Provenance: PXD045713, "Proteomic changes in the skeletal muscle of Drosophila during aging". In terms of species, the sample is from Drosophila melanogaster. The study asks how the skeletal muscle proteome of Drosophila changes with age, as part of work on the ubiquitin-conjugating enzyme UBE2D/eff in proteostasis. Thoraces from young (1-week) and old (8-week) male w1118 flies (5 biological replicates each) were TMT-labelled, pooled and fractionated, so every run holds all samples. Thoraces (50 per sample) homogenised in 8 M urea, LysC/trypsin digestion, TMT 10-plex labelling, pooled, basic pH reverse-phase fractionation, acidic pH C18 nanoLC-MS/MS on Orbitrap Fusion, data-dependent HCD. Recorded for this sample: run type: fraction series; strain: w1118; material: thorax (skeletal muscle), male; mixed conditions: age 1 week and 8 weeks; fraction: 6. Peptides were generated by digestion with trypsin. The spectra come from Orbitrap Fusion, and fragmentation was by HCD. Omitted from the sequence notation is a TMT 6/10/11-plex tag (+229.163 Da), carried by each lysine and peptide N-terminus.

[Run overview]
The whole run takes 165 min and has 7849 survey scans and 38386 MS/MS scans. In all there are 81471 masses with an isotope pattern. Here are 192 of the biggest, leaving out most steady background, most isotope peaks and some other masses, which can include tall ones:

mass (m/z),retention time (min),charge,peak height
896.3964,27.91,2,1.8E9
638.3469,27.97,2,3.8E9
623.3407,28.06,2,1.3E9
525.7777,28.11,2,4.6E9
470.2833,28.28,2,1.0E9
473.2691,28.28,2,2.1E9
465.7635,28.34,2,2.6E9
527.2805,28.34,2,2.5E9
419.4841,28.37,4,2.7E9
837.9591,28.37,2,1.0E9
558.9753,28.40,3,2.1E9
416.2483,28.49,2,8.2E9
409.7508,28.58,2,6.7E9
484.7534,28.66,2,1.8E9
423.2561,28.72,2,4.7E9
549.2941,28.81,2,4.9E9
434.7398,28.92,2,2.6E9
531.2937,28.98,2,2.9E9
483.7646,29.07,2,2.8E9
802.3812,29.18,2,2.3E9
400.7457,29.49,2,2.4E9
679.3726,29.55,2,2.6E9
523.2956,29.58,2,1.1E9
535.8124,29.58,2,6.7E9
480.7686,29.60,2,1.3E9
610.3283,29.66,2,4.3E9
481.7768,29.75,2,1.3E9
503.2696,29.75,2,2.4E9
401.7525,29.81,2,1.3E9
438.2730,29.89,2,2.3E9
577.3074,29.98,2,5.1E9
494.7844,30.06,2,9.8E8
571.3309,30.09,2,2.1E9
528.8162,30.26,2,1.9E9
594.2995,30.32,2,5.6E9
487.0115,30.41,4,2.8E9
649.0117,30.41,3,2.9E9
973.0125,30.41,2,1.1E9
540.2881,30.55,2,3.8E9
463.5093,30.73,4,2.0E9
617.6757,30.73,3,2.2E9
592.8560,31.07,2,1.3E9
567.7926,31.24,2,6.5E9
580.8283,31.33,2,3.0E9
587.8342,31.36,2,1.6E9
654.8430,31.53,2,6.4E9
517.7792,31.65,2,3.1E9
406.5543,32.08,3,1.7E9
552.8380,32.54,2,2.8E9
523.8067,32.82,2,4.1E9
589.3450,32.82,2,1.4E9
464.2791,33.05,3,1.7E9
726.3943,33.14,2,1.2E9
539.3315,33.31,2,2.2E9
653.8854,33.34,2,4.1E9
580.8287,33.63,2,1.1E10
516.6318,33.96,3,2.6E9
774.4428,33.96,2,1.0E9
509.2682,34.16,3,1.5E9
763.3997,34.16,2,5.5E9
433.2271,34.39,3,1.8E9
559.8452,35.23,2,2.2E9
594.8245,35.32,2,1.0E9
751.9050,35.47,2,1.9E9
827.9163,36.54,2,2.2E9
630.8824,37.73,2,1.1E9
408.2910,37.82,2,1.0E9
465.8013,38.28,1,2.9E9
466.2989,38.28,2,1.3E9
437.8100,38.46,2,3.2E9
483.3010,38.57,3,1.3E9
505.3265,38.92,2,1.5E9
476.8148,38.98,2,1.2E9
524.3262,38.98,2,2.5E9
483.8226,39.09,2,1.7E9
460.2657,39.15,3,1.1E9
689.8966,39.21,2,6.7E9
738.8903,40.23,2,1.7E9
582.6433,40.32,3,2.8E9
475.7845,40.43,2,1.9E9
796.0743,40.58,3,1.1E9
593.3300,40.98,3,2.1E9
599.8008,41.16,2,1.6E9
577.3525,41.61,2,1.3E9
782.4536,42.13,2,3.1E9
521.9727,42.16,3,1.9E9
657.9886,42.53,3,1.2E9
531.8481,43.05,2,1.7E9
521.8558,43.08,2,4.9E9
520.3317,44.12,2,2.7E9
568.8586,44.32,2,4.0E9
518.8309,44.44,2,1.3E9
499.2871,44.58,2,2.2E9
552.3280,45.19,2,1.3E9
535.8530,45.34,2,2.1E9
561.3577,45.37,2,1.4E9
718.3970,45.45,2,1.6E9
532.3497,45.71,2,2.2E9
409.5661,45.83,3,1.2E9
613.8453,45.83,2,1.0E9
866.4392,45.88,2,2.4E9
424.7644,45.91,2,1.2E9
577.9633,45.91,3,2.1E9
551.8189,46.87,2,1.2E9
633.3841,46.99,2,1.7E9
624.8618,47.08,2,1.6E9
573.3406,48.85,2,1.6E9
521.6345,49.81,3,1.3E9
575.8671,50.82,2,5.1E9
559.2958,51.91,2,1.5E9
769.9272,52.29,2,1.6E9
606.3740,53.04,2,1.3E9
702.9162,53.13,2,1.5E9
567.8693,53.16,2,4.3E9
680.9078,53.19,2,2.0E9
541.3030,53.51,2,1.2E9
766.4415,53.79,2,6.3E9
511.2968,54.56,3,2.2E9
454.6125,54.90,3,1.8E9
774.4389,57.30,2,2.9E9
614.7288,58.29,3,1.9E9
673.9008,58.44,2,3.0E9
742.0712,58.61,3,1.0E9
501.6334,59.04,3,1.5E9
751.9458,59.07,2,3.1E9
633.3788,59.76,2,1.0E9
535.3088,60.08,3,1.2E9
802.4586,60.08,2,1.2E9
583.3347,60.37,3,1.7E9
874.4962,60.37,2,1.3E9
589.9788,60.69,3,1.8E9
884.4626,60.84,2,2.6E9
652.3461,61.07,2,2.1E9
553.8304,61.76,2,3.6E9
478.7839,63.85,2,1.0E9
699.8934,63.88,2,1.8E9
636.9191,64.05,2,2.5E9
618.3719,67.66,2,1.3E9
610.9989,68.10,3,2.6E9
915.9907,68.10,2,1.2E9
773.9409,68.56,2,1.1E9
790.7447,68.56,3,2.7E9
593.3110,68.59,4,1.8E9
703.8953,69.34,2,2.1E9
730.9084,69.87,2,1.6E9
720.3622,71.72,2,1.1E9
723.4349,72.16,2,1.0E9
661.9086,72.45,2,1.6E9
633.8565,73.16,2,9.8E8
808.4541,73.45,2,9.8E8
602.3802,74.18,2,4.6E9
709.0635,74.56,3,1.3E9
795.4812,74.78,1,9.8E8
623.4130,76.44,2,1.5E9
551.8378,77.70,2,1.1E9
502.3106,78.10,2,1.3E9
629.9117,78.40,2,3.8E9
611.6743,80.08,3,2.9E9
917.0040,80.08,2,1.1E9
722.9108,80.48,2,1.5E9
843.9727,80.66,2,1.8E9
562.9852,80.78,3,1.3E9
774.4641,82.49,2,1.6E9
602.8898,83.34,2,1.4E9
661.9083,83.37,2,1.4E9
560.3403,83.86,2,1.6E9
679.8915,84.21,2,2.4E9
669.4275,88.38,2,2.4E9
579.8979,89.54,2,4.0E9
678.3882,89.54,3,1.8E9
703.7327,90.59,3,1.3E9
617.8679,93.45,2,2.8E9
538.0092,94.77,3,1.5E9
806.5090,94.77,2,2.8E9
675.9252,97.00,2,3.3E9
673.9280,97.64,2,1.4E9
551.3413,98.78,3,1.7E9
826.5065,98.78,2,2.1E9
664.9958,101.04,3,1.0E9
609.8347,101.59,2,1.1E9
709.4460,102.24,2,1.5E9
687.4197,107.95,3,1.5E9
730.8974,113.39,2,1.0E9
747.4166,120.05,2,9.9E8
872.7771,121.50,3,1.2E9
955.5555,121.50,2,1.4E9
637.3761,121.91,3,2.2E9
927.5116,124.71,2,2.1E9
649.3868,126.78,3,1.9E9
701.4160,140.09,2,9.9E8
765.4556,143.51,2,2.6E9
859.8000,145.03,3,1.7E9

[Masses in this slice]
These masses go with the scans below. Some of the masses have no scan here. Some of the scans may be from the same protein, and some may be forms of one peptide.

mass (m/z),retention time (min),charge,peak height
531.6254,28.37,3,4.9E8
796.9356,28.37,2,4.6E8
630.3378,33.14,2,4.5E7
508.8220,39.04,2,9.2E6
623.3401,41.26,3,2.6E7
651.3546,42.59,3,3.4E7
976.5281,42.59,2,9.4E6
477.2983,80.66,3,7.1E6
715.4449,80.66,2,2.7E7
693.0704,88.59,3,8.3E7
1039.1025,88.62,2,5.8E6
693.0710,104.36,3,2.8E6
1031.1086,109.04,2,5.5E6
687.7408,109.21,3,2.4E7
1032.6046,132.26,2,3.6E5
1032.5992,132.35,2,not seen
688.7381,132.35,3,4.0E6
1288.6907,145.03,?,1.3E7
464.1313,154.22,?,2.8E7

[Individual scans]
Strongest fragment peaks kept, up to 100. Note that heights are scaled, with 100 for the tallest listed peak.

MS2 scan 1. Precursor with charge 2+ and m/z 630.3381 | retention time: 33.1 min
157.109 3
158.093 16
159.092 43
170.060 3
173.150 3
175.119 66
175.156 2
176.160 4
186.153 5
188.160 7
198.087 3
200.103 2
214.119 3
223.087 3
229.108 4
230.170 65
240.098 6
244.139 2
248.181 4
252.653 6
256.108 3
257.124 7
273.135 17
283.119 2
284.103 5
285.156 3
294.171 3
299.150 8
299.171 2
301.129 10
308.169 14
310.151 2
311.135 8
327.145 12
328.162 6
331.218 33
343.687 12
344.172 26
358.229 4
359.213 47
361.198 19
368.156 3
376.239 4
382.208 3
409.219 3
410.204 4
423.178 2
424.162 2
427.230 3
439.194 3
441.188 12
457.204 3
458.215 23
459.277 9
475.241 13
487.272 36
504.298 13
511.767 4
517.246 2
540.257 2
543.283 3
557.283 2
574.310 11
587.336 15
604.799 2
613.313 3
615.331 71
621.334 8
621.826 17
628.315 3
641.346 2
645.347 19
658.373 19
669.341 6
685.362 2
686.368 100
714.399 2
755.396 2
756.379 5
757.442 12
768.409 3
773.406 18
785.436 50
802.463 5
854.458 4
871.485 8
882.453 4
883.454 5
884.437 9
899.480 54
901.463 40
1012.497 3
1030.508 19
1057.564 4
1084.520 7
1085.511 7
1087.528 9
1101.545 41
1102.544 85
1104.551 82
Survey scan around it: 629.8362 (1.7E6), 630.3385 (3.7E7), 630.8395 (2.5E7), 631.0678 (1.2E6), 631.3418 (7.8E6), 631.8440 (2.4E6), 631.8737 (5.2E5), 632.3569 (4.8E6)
Interpretation: EQQAVNWR
Confidence: very high, 99%
Competing matches: n/a
Interpreted peaks:
686.37 b4
615.33 b3
175.12 y1
230.17 intact tag
899.48 b6
785.44 b5
359.21 b1
159.09 W immonium
901.46 y7
487.27 b2
331.22 a1
344.17 y2-NH3
458.22 y3-NH3
645.35 y5
361.20 y2
658.37 a4
773.41 y6
621.83 parent-NH3++
273.14 internal NW-CO
158.09 y1-NH3
587.34 a3
475.24 y3
757.44 a5
574.31 y4
301.13 internal NW
459.28 a2
884.44 y7-NH3
871.49 a6
621.33 parent-H2O++
257.12 internal QQ
328.16 internal QQA
669.34 b4-NH3
756.38 y6-NH3
882.45 b6-NH3
214.12 internal VN
285.16 internal AVN
768.41 b5-NH3
427.23 internal QQAV
157.11 y1-H2O
628.32 y5-NH3
299.17 internal QAV
557.28 y4-NH3
200.10 internal QA

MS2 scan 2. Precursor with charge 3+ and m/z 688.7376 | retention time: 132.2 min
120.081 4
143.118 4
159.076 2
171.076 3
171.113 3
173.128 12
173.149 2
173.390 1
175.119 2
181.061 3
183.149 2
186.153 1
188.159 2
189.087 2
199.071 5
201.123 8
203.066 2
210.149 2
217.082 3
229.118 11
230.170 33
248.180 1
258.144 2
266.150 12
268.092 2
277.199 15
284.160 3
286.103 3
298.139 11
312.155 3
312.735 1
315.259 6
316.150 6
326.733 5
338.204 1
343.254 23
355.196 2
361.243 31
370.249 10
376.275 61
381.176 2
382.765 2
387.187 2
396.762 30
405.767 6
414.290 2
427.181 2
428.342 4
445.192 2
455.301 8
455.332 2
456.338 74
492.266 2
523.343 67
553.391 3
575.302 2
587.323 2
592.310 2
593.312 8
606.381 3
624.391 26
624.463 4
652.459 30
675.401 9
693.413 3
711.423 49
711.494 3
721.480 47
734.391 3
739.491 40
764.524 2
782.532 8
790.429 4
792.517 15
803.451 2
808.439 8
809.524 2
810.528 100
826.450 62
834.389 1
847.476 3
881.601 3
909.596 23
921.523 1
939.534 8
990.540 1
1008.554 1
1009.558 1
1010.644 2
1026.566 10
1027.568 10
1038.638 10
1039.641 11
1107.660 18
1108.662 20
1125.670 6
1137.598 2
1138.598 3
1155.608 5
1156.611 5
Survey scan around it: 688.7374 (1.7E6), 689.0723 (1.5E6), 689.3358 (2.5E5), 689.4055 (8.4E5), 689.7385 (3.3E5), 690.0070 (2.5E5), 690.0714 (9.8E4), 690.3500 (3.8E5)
Interpretation: LLPVSAVESIDSTFK
Confidence: very high, 99%
Competing matches: n/a
Interpreted peaks:
810.53 b6
456.34 b2
523.34 y2
826.45 y5
376.28 y1
711.42 y4
721.48 b5-H2O
739.49 b5
230.17 intact tag
652.46 b4
624.39 y3
343.25 b1
909.60 b7
1108.66 b9-H2O M+1
1107.66 b9-H2O
792.52 b6-H2O
266.15 internal PVS-H2O
173.13 internal SI-CO
1039.64 b8 M+1
229.12 internal VE
298.14 internal VES-H2O
1027.57 y7 M+1
1038.64 b8
1026.57 y7
201.12 internal SI
782.53 a6
939.53 y6
808.44 y5-H2O
316.15 internal VES
1125.67 b9
315.26 a1
1156.61 y8 M+1
199.07 internal ES-H2O
1155.61 y8
120.08 F immonium
624.46 a4
428.34 a2
143.12 internal AV-CO
171.11 internal AV
693.41 y4-H2O
553.39 b3
606.38 y3-H2O
284.16 internal PVS
217.08 internal ES
171.08 internal ST-H2O
711.49 a5
881.60 a7
1138.60 y8-H2O M+1
1137.60 y8-H2O
258.14 internal VSA
355.20 internal PVSA
189.09 internal ST
159.08 internal SA
203.07 internal DS
1010.64 a8
445.19 internal ESID
387.19 internal SAVE
1009.56 y7-H2O M+1
921.52 y6-H2O
1008.55 y7-H2O

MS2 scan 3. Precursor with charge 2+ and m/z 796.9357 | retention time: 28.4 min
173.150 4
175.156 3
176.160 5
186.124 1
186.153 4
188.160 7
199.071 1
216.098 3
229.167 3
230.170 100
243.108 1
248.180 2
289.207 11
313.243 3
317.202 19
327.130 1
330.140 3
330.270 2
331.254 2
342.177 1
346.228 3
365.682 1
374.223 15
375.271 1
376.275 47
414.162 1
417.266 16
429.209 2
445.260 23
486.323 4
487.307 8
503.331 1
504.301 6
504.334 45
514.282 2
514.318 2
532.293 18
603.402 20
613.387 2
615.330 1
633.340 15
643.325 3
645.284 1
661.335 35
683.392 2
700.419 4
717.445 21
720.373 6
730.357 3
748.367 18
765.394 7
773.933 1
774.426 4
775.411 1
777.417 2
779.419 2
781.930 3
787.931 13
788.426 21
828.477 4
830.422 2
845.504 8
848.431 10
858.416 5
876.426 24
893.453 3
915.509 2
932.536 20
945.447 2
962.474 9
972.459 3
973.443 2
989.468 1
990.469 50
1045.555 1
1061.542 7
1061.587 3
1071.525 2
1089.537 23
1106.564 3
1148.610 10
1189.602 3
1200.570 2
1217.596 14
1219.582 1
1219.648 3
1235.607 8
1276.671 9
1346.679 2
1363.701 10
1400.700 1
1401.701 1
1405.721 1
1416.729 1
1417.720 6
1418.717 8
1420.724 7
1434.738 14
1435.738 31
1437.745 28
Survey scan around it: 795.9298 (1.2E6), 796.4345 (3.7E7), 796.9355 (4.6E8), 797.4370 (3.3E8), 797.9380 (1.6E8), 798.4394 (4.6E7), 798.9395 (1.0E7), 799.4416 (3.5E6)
Interpretation: SGASESQNVQK
Confidence: very high, 99%
Competing matches: n/a
Interpreted peaks:
230.17 intact tag
990.47 b8
376.28 y1
504.33 y2
661.34 b5
876.43 b7
445.26 b3
1089.54 b9
788.43 parent-NH3++
717.45 y4
932.54 y6
603.40 y3
317.20 b1
748.37 b6
532.29 b4
417.27 a3
374.22 b2
633.34 a5
1217.60 b10
787.93 parent-H2O++
289.21 a1
848.43 a7
1148.61 y8
962.47 a8
1276.67 y10
845.50 y5
487.31 y2-NH3
1061.54 a9
504.30 a4
720.37 a6
858.42 b7-H2O
486.32 y2-H2O
700.42 y4-NH3
828.48 y5-NH3
972.46 b8-H2O
346.23 a2
730.36 b6-H2O
643.33 b5-H2O
216.10 internal SQ
1219.65 y9
1061.59 y7
1189.60 a10
330.14 internal SQN
973.44 b8-NH3
514.28 b4-H2O
1071.53 b9-H2O
1200.57 b10-NH3
915.51 y6-NH3
429.21 internal SQNV
243.11 internal QN
342.18 internal QNV

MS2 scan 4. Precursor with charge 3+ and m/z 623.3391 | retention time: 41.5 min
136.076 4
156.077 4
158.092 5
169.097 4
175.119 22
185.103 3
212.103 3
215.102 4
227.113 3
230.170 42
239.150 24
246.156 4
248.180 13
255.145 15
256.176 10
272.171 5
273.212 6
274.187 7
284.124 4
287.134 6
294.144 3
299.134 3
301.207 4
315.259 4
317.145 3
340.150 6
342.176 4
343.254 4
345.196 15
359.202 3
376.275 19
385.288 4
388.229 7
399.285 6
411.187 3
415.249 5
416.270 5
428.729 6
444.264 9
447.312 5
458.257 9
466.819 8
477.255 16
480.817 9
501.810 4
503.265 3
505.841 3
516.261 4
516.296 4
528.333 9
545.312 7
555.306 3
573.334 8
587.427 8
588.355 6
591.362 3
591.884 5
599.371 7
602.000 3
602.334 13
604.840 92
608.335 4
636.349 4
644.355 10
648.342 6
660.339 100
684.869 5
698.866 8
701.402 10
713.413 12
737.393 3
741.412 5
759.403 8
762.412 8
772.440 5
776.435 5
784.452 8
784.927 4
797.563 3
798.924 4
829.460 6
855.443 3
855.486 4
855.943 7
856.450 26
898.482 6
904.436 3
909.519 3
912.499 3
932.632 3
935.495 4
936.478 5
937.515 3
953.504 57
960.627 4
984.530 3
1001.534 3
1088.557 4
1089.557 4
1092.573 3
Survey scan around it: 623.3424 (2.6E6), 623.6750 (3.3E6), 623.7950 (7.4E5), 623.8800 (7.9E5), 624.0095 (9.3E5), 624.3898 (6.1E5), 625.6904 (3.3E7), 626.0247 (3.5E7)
Interpretation: DVTDVRPPGETISPR
Confidence: very high, 99%
Competing matches: n/a
Interpreted peaks:
660.34 b4
604.84 y11++
953.50 y9
230.17 intact tag
856.45 y8
175.12 y1
477.26 y9++
345.20 b1
255.15 y2-NH3
256.18 internal VR
444.26 b2
458.26 b6++
759.40 b5
762.41 y14++
573.33 y5
698.87 b11++
545.31 b3
898.48 b6-NH3
428.73 y8++
648.34 b10++
158.09 y1-NH3
416.27 a2
272.17 y2
936.48 y9-NH3
284.12 internal PGE
935.50 y9-H2O
798.92 b13++
215.10 internal DV
342.18 y3-NH3
359.20 y3
555.31 b8++

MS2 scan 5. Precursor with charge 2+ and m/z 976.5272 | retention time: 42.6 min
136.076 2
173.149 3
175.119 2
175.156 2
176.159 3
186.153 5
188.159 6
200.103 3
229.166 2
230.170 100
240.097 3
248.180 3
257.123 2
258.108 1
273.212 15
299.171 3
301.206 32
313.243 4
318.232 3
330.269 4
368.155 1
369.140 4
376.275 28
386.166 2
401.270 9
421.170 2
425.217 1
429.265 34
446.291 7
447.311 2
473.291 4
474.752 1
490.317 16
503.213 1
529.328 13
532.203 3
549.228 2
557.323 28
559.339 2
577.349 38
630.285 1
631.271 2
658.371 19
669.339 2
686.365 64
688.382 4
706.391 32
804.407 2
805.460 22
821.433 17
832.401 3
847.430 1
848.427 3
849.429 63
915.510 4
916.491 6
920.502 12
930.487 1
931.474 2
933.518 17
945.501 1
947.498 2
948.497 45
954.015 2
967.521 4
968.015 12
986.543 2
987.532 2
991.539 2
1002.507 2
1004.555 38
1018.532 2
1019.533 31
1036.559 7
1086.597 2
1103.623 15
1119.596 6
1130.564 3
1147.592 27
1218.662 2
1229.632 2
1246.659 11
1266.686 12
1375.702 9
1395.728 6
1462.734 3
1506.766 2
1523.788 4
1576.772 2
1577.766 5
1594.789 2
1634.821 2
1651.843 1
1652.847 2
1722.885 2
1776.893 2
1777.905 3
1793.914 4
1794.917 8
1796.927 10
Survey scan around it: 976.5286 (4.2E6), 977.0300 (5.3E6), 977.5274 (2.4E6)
Interpretation: AQQEYVAQVESNK
Confidence: very high, 99%
Competing matches: n/a
Interpreted peaks:
230.17 intact tag
686.37 b4
849.43 b5
948.50 b6
577.35 y3
1004.56 y7
429.27 b2
706.39 y4
301.21 b1
1019.53 b7
376.28 y1
557.32 b3
1147.59 b8
805.46 y5
658.37 a4
821.43 a5
933.52 y6
490.32 y2
273.21 a1
1103.62 y8
529.33 a3
968.02 parent-NH3++
920.50 a6
1266.69 y9
1246.66 b9
1375.70 b10
401.27 a2
916.49 y6-NH3
1395.73 y10
1119.60 a8
967.52 parent-H2O++
688.38 y4-H2O
1523.79 y11
473.29 y2-NH3
915.51 y6-H2O
1130.56 b8-NH3
299.17 internal VAQ
832.40 b5-NH3
240.10 internal QE-H2O
1462.73 b11
200.10 internal AQ
669.34 b4-NH3
1002.51 b7-NH3
1576.77 b12
386.17 internal QQE
931.47 b6-NH3
136.08 Y immonium
1506.77 y11-NH3
421.17 internal QEY
559.34 y3-H2O
1634.82 y12-NH3
257.12 internal QQ
986.54 y7-H2O
1086.60 y8-NH3
1229.63 b9-NH3
991.54 a7
549.23 internal QQEY
1652.85 y12 M+1
1218.66 a9
987.53 y7-NH3
930.49 b6-H2O
368.16 internal QQE-H2O
258.11 internal QE
1651.84 y12

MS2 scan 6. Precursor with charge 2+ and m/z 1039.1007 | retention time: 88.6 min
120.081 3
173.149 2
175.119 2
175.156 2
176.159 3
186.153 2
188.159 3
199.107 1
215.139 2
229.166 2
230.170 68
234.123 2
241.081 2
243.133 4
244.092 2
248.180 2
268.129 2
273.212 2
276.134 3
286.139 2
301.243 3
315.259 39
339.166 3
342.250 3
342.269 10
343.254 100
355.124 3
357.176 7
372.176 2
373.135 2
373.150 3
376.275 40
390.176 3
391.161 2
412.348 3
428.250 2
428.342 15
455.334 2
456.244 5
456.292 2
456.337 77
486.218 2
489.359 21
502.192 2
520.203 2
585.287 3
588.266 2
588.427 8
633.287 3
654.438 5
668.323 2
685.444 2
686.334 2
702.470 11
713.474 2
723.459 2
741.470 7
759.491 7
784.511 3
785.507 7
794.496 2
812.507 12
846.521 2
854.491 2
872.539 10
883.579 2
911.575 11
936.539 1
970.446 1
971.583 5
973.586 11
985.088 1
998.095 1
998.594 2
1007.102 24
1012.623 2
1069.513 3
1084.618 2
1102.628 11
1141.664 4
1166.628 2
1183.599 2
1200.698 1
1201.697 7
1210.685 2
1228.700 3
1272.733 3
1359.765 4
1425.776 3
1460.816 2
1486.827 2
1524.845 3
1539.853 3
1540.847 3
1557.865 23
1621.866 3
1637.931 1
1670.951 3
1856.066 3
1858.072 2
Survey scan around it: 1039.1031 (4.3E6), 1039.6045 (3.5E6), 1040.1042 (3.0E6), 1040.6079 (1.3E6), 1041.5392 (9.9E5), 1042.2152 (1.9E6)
Interpretation: IIPTSAVETSM[Oxidation]NVIK
Confidence: very high, 98%
Competing matches: n/a
Interpreted peaks:
343.25 b1
456.34 b2
230.17 intact tag
376.28 y1
315.26 a1
1007.10 parent-CH4SO++
1557.87 y13-CH4SO
489.36 y2
428.34 a2
812.51 b6
1102.63 y8-CH4SO
911.58 b7
973.59 y7-CH4SO
702.47 y4
872.54 y6-CH4SO
588.43 y3
785.51 y5-CH4SO
1201.70 y9-CH4SO
741.47 b5
357.18 internal PTSA
654.44 b4
456.24 internal PTSAV
1141.66 b9
1359.77 y11-CH4SO
1272.73 y10-CH4SO
1621.87 y13
585.29 internal PTSAVE
1425.78 b12-CH4SO
1228.70 b10
1670.95 y14-CH4SO
1524.85 b13-CH4SO
784.51 a6
883.58 a7
794.50 b6-H2O
723.46 b5-H2O
1166.63 y8
713.47 a5
286.14 internal PTS
1460.82 y12-CH4SO
1210.69 b10-H2O
268.13 internal PTS-H2O
685.44 y4-NH3
199.11 internal PT
1637.93 b14-CH4SO
936.54 y6
1200.70 a10

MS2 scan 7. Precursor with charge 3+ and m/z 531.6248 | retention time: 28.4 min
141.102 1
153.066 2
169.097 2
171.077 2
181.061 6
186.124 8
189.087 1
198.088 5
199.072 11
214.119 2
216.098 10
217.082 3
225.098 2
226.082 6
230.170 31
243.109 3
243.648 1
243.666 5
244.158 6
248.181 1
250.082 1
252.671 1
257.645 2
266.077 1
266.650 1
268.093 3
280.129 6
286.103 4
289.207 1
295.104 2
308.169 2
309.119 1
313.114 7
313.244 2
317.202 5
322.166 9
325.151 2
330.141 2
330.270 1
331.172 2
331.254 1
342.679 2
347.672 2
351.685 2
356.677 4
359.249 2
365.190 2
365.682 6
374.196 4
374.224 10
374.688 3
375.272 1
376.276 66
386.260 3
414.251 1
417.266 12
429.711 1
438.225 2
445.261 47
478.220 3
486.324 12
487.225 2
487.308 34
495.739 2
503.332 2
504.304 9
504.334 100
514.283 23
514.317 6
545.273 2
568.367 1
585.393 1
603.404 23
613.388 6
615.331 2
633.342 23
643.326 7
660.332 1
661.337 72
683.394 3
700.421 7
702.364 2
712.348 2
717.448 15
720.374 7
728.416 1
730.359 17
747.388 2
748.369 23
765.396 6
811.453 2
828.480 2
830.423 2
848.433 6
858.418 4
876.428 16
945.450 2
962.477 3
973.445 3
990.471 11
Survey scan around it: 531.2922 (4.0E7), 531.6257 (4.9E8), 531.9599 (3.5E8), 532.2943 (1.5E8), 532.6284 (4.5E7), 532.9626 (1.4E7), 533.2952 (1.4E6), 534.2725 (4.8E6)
The same neutral mass as scan 3, in a different charge state and at about the same time. Recurring here: that scan's b5, b6, b7, b8, y1, y2, y3 and y4.
Interpretation: SGASESQNVQK
Confidence: very high, 99%
Competing matches: n/a
Interpreted peaks:
504.33 y2
661.34 b5
376.28 y1
445.26 b3
487.31 y2-NH3
230.17 intact tag
603.40 y3
514.28 b4-H2O
633.34 a5
748.37 b6
730.36 b6-H2O
876.43 b7
717.45 y4
417.27 a3
486.32 y2-H2O
990.47 b8
199.07 internal SE-H2O
216.10 internal SQ
374.22 b2
186.12 internal NV-CO
720.37 a6
643.33 b5-H2O
700.42 y4-NH3
244.16 y2-NH3++
848.43 a7
317.20 b1
198.09 internal SQ-H2O
858.42 b7-H2O
243.11 internal QN
217.08 internal SE
973.45 b8-NH3
962.48 a8
330.14 internal SQN
214.12 internal NV
828.48 y5-NH3
359.25 y1-NH3
252.67 y2++
289.21 a1
585.39 y3-H2O
189.09 internal SE-CO

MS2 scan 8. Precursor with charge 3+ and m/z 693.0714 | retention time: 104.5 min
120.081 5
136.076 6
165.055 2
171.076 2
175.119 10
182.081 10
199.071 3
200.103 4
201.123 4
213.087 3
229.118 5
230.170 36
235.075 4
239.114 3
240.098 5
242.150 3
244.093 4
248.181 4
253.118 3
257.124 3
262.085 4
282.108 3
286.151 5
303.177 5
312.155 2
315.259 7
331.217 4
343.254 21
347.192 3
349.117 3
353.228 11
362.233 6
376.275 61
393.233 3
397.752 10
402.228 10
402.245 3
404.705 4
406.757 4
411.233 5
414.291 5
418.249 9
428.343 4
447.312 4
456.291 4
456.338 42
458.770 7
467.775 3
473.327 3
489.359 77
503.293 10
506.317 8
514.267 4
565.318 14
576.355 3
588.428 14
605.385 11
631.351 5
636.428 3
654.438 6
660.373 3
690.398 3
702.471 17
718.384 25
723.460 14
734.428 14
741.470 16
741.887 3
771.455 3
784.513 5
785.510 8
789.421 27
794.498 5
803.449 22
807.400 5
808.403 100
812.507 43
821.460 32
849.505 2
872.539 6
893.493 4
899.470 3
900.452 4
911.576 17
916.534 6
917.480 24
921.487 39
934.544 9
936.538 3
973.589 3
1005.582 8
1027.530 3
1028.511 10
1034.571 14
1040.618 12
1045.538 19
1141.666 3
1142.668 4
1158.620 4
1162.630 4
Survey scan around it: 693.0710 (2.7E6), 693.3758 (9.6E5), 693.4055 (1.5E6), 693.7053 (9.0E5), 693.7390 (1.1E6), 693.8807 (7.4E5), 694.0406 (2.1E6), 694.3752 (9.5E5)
Same neutral mass as scan 6, at another charge, but 16 min later. The peaks in common include scan 6's b6, b7, b9, y1, y2, y3, y4 and y6.
Interpretation: IIPTSAVETSM[Oxidation]NVIK
Confidence: very high, 99%
Competing matches: n/a
Interpreted peaks:
489.36 y2
376.28 y1
812.51 b6
456.34 b2
230.17 intact tag
343.25 b1
702.47 y4
911.58 b7
741.47 b5
588.43 y3
723.46 b5-H2O
1040.62 b8
785.51 y5-CH4SO
315.26 a1
654.44 b4
872.54 y6-CH4SO
784.51 a6
794.50 b6-H2O
1142.67 b9 M+1
428.34 a2
636.43 b4-H2O
1141.67 b9
349.12 internal SM[Oxidation]N
973.59 y7-CH4SO
936.54 y6
849.51 y5
Another precursor seems to contribute: TSFQDLLQQASQTVQR, 3+, precursor 693.71. Ions: y1 175.12, y2 303.18, y3 402.25, b2 418.25, y4 503.29, b3 565.32, y5 631.35, y6 718.38, y7 789.42, b5 808.40, y8 917.48, b6 921.49, b7 1034.57, y9 1045.54, y10 1158.62, b8 1162.63

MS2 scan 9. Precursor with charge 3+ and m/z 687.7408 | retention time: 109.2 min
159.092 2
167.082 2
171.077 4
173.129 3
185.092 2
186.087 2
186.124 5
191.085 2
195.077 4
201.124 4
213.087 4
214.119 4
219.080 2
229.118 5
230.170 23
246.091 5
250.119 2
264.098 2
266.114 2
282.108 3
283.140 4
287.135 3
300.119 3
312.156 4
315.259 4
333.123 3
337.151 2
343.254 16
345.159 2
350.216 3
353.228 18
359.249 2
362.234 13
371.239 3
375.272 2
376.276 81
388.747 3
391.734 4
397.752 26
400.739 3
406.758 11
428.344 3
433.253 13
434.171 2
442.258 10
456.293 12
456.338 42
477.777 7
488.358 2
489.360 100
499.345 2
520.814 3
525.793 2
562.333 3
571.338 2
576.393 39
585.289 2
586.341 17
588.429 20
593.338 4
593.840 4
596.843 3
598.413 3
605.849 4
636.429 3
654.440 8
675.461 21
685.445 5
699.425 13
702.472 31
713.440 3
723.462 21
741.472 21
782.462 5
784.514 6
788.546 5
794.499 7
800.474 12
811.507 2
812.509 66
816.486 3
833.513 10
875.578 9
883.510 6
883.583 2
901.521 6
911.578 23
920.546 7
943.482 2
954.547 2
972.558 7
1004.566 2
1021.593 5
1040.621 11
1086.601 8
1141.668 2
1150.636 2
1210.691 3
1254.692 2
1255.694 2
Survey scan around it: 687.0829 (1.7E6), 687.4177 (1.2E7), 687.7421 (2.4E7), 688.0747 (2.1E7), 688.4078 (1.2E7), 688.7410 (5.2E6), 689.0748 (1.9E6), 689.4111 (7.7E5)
Against scan 6, this peptide measures about 15.99 Da lighter. Shared peaks include that scan's b5, b6, b7, b9, y1, y2, y3 and y4. Moved by the same mass: that scan's y6 to 920.55, y8 to 1150.64.
Interpretation: IIPTSAVETSMNVIK
Confidence: very high, 99%
Competing matches: n/a
Interpreted peaks:
489.36 y2
376.28 y1
812.51 b6
456.34 b2
702.47 y4
230.17 intact tag
911.58 b7
723.46 b5-H2O
741.47 b5
588.43 y3
343.25 b1
1040.62 b8
833.51 y5
654.44 b4
920.55 y6
794.50 b6-H2O
784.51 a6
186.12 internal NV-CO
246.09 internal MN
229.12 internal VE
685.45 y4-NH3
1021.59 y7
315.26 a1
214.12 internal NV
201.12 internal VE-CO
636.43 b4-H2O
1210.69 b10-H2O
333.12 internal SMN
428.34 a2
816.49 y5-NH3
1141.67 b9
1150.64 y8
219.08 internal SM
191.09 internal SM-CO
883.58 a7
1004.57 y7-NH3
345.16 internal MNV
359.25 y1-NH3
434.17 internal TSMN
585.29 internal PTSAVE
Another precursor seems to contribute: INELTTANVSLVSIK, 3+, precursor 687.42. Ions: y3 576.39, b3 586.34, y4 675.46, b4 699.43, y5 788.55, b5 800.47, y6 875.58, b6 901.52, b7 972.56, b8 1086.60

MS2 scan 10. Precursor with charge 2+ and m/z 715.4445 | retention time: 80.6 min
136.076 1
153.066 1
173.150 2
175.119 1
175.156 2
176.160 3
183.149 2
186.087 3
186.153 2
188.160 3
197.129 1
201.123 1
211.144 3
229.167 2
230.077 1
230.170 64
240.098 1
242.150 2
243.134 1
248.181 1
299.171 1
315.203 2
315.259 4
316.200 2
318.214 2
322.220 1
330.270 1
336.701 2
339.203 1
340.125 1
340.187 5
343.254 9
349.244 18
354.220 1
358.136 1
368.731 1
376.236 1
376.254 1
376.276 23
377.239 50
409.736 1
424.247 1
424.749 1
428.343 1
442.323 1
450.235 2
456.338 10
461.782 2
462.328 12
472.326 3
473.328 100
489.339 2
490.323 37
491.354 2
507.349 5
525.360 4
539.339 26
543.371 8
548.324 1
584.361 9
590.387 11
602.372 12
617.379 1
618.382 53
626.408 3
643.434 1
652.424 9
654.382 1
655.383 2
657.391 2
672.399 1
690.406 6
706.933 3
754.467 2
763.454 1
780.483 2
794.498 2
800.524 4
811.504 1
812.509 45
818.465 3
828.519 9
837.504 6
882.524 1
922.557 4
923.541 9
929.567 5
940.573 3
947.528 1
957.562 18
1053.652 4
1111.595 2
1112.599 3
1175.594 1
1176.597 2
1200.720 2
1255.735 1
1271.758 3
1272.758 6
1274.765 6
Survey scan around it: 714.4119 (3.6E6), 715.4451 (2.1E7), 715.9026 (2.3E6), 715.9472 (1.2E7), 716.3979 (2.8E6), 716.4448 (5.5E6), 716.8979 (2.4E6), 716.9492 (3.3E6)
Interpretation: FIQPLEPK
Confidence: very high, 99%
Competing matches: n/a
Interpreted peaks:
473.33 y2
230.17 intact tag
618.38 b3
377.24 b1
812.51 y5
490.32 b2
376.28 y1
957.56 b6
349.24 a1
602.37 y3
462.33 a2
590.39 a3
828.52 b5
923.54 y6-NH3
584.36 y3-H2O
929.57 a6
340.19 internal PLE
1053.65 y7
800.52 a5
922.56 y6-H2O
940.57 y6
706.93 parent-NH3++
211.14 internal PL
183.15 internal PL-CO
242.15 internal IQ
794.50 y5-H2O
461.78 y6-H2O++
339.20 internal IQP
243.13 internal LE

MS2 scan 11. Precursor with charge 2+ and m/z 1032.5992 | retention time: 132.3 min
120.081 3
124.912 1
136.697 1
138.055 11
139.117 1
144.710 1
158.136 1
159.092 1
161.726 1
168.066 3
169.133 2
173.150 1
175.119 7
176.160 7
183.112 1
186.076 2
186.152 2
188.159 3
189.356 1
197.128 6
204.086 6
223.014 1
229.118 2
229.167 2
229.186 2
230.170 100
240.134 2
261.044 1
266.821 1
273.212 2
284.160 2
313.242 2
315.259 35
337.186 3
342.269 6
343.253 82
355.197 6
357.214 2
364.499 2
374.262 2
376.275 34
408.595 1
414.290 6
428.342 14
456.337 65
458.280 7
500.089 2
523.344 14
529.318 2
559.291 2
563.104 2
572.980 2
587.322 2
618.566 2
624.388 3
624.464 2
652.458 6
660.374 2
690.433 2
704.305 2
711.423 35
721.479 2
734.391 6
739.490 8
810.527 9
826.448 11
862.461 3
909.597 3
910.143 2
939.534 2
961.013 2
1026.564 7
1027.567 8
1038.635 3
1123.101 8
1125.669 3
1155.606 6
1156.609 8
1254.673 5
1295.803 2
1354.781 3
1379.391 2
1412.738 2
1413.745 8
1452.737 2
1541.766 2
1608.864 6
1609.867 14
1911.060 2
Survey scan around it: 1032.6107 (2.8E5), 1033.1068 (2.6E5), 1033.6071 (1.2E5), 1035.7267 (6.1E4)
Same neutral mass as scan 2, in a different charge state and at about the same time. The peaks in common include scan 2's y1, y2, y3, y4, y5, y6, y7 and y8.
Interpretation: LLPVSAVESIDSTFK
Confidence: very high, 99%
Competing matches: n/a
Interpreted peaks:
230.17 intact tag
343.25 b1
456.34 b2
315.26 a1
711.42 y4
376.28 y1
428.34 a2
523.34 y2
826.45 y5
810.53 b6
739.49 b5
1156.61 y8 M+1
1027.57 y7 M+1
1026.56 y7
197.13 internal PV
355.20 internal PVSA
1155.61 y8
1608.86 y13
652.46 b4
1254.67 y9
1038.64 b8
120.08 F immonium
909.60 b7
624.39 y3
1125.67 b9
169.13 internal PV-CO
1412.74 y11
624.46 a4
939.53 y6
721.48 b5-H2O
229.12 internal VE
357.21 internal VSAV
284.16 internal PVS

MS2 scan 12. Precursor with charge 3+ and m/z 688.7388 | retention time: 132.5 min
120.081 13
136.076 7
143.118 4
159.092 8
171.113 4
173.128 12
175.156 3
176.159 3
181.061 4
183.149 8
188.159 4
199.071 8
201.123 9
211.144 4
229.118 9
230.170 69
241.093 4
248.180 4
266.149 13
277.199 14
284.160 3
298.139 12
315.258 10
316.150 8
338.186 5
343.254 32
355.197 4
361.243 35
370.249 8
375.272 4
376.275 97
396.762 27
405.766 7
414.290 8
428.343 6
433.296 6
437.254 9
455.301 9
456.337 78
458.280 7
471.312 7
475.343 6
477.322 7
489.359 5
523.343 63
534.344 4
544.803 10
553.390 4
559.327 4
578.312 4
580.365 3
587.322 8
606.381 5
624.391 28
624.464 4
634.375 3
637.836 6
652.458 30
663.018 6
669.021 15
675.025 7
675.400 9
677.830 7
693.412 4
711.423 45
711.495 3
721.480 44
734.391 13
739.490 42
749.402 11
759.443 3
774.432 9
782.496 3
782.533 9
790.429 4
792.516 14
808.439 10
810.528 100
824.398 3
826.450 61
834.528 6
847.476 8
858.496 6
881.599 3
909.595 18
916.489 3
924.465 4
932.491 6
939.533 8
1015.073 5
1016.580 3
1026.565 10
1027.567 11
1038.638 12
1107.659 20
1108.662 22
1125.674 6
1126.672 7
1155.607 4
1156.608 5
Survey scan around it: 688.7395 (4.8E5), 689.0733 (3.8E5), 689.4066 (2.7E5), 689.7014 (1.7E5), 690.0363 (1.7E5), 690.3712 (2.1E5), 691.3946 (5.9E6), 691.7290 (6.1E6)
The same precursor as scan 2 and at about the same time. Recurring here: scan 2's y1, y2, y3, y4, y5, y6, y7 and y8.
Interpretation: LLPVSAVESIDSTFK
Confidence: very high, 99%
Competing matches: n/a
Interpreted peaks:
810.53 b6
376.28 y1
456.34 b2
230.17 intact tag
523.34 y2
826.45 y5
711.42 y4
721.48 b5-H2O
739.49 b5
343.25 b1
652.46 b4
624.39 y3
1108.66 b9-H2O M+1
1107.66 b9-H2O
909.60 b7
792.52 b6-H2O
120.08 F immonium
266.15 internal PVS-H2O
298.14 internal VES-H2O
1038.64 b8
173.13 internal SI-CO
1027.57 y7 M+1
315.26 a1
1026.57 y7
808.44 y5-H2O
201.12 internal SI
229.12 internal VE
782.53 a6
939.53 y6
316.15 internal VES
183.15 internal LP-CO
1126.67 b9 M+1
1125.67 b9
428.34 a2
606.38 y3-H2O
1156.61 y8 M+1
553.39 b3
578.31 y8++
1155.61 y8
211.14 internal LP
624.46 a4
693.41 y4-H2O
143.12 internal AV-CO
171.11 internal AV
355.20 internal PVSA
284.16 internal PVS
881.60 a7
711.50 a5

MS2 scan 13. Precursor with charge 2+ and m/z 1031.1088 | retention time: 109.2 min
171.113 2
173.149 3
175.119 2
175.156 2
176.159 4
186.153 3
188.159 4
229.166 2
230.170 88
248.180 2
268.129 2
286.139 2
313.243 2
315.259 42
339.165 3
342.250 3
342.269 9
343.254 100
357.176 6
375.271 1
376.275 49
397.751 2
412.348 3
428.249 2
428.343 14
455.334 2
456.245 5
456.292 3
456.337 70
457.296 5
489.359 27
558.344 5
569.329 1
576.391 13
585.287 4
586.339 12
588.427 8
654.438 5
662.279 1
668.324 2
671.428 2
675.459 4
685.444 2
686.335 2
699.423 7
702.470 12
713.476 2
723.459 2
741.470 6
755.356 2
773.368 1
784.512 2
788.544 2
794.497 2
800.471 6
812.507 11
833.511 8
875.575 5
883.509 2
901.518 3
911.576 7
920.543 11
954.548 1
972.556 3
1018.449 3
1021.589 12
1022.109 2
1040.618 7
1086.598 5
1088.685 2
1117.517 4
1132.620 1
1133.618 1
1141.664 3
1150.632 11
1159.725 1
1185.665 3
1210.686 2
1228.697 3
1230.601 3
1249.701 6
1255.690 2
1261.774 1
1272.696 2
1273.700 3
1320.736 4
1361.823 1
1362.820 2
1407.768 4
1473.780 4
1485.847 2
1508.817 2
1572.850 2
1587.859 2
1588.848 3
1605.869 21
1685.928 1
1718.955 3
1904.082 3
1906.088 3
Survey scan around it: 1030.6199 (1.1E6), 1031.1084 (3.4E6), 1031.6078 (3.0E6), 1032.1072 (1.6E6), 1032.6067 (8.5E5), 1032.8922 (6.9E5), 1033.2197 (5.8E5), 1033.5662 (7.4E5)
The same neutral mass as scan 9, at another charge and at about the same time. The peaks in common include that scan's y1, y2, y3, y4, y5, y6, y7 and y8.
Interpretation: IIPTSAVETSMNVIK
Confidence: very high, 99%
Competing matches: n/a
Interpreted peaks:
343.25 b1
230.17 intact tag
456.34 b2
376.28 y1
315.26 a1
489.36 y2
1605.87 y13
428.34 a2
1021.59 y7
702.47 y4
1150.63 y8
812.51 b6
920.54 y6
588.43 y3
833.51 y5
911.58 b7
1040.62 b8
741.47 b5
1249.70 y9
357.18 internal PTSA
654.44 b4
456.25 internal PTSAV
1473.78 b12
585.29 internal PTSAVE
1407.77 y11
1320.74 y10
1141.66 b9
1718.96 y14
1228.70 b10
1588.85 y13-NH3
1572.85 b13
784.51 a6
1210.69 b10-H2O
1508.82 y12
723.46 b5-H2O
685.44 y4-NH3
268.13 internal PTS-H2O
1587.86 y13-H2O
794.50 b6-H2O
171.11 internal AV
713.48 a5
286.14 internal PTS
1133.62 y8-H2O M+1
1685.93 b14
1132.62 y8-H2O
Another precursor seems to contribute: INELTTANVSLVSIK, 2+, precursor 1030.62. Ions: b2 457.30, y3 576.39, b3 586.34, y4 675.46, b4 699.42, y5 788.54, b5 800.47, y6 875.58, b6 901.52, b7 972.56, b8 1086.60, y8 1088.69, y9 1159.73, b9 1185.67, b10 1272.70, y11 1361.82

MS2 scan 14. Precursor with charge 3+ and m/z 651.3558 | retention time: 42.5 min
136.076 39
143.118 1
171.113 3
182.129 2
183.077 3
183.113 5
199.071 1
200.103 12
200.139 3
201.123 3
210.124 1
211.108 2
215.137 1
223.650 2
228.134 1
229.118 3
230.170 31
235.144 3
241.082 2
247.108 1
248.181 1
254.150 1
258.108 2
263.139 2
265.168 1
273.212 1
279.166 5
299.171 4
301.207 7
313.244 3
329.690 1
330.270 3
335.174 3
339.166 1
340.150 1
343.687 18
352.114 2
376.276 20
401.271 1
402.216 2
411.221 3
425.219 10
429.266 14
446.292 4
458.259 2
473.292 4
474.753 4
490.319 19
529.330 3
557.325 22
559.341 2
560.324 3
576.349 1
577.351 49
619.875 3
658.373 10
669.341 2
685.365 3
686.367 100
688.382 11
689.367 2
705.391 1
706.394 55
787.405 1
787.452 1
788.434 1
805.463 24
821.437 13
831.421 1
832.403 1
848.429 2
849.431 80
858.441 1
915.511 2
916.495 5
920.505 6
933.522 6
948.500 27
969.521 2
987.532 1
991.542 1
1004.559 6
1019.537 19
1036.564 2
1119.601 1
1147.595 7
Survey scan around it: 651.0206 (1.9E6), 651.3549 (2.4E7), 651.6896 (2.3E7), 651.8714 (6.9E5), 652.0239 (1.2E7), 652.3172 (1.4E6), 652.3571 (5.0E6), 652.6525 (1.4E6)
Same neutral mass as scan 5, at another charge and at about the same time. Recurring here: that scan's b8, y1, y2, y3, y4, y5, y6 and y7.
Interpretation: AQQEYVAQVESNK
Confidence: very high, 99%
Competing matches: n/a
Interpreted peaks:
686.37 b4
849.43 b5
706.39 y4
577.35 y3
136.08 Y immonium
230.17 intact tag
948.50 b6
805.46 y5
557.33 b3
376.28 y1
490.32 y2
1019.54 b7
429.27 b2
821.44 a5
200.10 internal AQ
688.38 y4-H2O
658.37 a4
1147.60 b8
301.21 b1
1004.56 y7
933.52 y6
920.51 a6
916.50 y6-NH3
299.17 internal VAQ
473.29 y2-NH3
200.14 internal QV-CO
529.33 a3
201.12 internal VE-CO
235.14 internal YV-CO
171.11 internal VA
229.12 internal VE
560.32 y3-NH3
458.26 y6-H2O++
689.37 y4-NH3
559.34 y3-H2O
263.14 internal YV
915.51 y6-H2O
258.11 internal QE
669.34 b4-NH3
211.11 internal VE-H2O
787.45 y5-H2O
832.40 b5-NH3
228.13 internal QV
1119.60 a8
273.21 a1
143.12 internal VA-CO
401.27 a2
831.42 b5-H2O
788.43 y5-NH3
991.54 a7
987.53 y7-NH3

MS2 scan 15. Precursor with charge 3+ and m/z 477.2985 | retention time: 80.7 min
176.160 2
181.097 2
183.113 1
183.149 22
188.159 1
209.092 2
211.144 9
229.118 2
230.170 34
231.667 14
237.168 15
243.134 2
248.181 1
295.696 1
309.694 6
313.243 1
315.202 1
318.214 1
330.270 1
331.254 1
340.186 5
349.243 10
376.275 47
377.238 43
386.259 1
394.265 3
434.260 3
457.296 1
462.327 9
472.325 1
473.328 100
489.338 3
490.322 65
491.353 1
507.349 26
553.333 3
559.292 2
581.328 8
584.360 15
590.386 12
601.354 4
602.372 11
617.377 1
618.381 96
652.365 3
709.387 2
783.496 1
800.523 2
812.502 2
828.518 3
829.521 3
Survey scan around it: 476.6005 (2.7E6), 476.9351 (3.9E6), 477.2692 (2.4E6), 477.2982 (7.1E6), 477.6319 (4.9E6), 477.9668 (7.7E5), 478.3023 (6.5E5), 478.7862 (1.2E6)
Same neutral mass as scan 10, at another charge and at about the same time. Shared peaks include scan 10's b1, b2, b3, b5, y1, y2, y3 and y5.
Interpretation: FIQPLEPK
Confidence: very high, 99%
Competing matches: n/a
Interpreted peaks:
473.33 y2
618.38 b3
490.32 b2
376.28 y1
377.24 b1
230.17 intact tag
183.15 internal PL-CO
584.36 y3-H2O
237.17 y2++
590.39 a3
602.37 y3
349.24 a1
462.33 a2
211.14 internal PL
340.19 internal PLE
601.35 b3-NH3
829.52 b5 M+1
828.52 b5
800.52 a5
812.50 y5
243.13 internal LE

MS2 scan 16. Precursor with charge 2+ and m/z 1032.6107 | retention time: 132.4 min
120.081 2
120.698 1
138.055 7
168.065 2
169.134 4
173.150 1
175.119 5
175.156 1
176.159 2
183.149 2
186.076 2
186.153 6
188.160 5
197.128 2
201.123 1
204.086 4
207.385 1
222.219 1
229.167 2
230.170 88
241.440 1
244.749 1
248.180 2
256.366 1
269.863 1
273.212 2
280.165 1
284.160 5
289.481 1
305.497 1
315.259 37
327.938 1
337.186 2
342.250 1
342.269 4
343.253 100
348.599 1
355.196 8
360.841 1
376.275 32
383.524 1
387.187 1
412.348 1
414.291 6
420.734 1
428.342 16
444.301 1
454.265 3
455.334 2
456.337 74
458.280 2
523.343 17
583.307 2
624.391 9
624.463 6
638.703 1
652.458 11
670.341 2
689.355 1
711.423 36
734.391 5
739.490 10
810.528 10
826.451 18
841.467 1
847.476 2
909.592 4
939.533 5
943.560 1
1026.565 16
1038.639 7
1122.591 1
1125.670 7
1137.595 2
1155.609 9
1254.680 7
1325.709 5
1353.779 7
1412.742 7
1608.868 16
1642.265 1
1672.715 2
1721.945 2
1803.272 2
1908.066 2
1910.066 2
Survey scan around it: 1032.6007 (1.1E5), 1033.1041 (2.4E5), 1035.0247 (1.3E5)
The same neutral mass as scan 12, at another charge and at about the same time. Shared peaks include that scan's y1, y2, y3, y4, y5, y6, y7 and y8.
Interpretation: LLPVSAVESIDSTFK
Confidence: high, 90%
Competing matches: n/a
Interpreted peaks:
343.25 b1
230.17 intact tag
456.34 b2
315.26 a1
711.42 y4
376.28 y1
826.45 y5
523.34 y2
1608.87 y13
428.34 a2
1026.57 y7
652.46 b4
739.49 b5
810.53 b6
1155.61 y8
624.39 y3
355.20 internal PVSA
1038.64 b8
1254.68 y9
1125.67 b9
1353.78 b11
1412.74 y11
624.46 a4
284.16 internal PVS
939.53 y6
1325.71 y10
169.13 internal PV-CO
909.59 b7
454.27 internal PVSAV
120.08 F immonium
1721.95 y14
583.31 internal PVSAVE
197.13 internal PV
1137.60 y8-H2O
387.19 internal SAVE
201.12 internal SI

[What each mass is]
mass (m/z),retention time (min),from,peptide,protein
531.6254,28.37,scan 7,SGASESQNVQK,sls
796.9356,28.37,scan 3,SGASESQNVQK,sls
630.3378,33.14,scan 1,EQQAVNWR,sls
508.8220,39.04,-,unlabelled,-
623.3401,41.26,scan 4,DVTDVRPPGETISPR,sls
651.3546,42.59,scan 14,AQQEYVAQVESNK,sls
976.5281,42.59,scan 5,AQQEYVAQVESNK,sls
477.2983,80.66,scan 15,FIQPLEPK,sls
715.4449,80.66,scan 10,FIQPLEPK,sls
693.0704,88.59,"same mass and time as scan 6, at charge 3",IIPTSAVETSM[Oxidation]NVIK,sls
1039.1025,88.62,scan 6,IIPTSAVETSM[Oxidation]NVIK,sls
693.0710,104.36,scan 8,IIPTSAVETSM[Oxidation]NVIK,sls
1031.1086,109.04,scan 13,IIPTSAVETSMNVIK,sls
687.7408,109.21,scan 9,IIPTSAVETSMNVIK,sls
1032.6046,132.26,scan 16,LLPVSAVESIDSTFK,sls
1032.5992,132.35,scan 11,LLPVSAVESIDSTFK,sls
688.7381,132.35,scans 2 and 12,LLPVSAVESIDSTFK,sls
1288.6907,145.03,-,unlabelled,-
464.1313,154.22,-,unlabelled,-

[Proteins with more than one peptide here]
- Scans 1, 2, 3, 4, 5, 6, 7, 8, 9, 10, 11, 12, 13, 14, 15 and 16: 7 peptides of Titin (sls, Q9I7U4). These scans cover residues 5162-5169, 6843-6850, 7307-7317, 7322-7336, 7884-7898, 8915-8929 and 8990-9002 of its 18141 residues.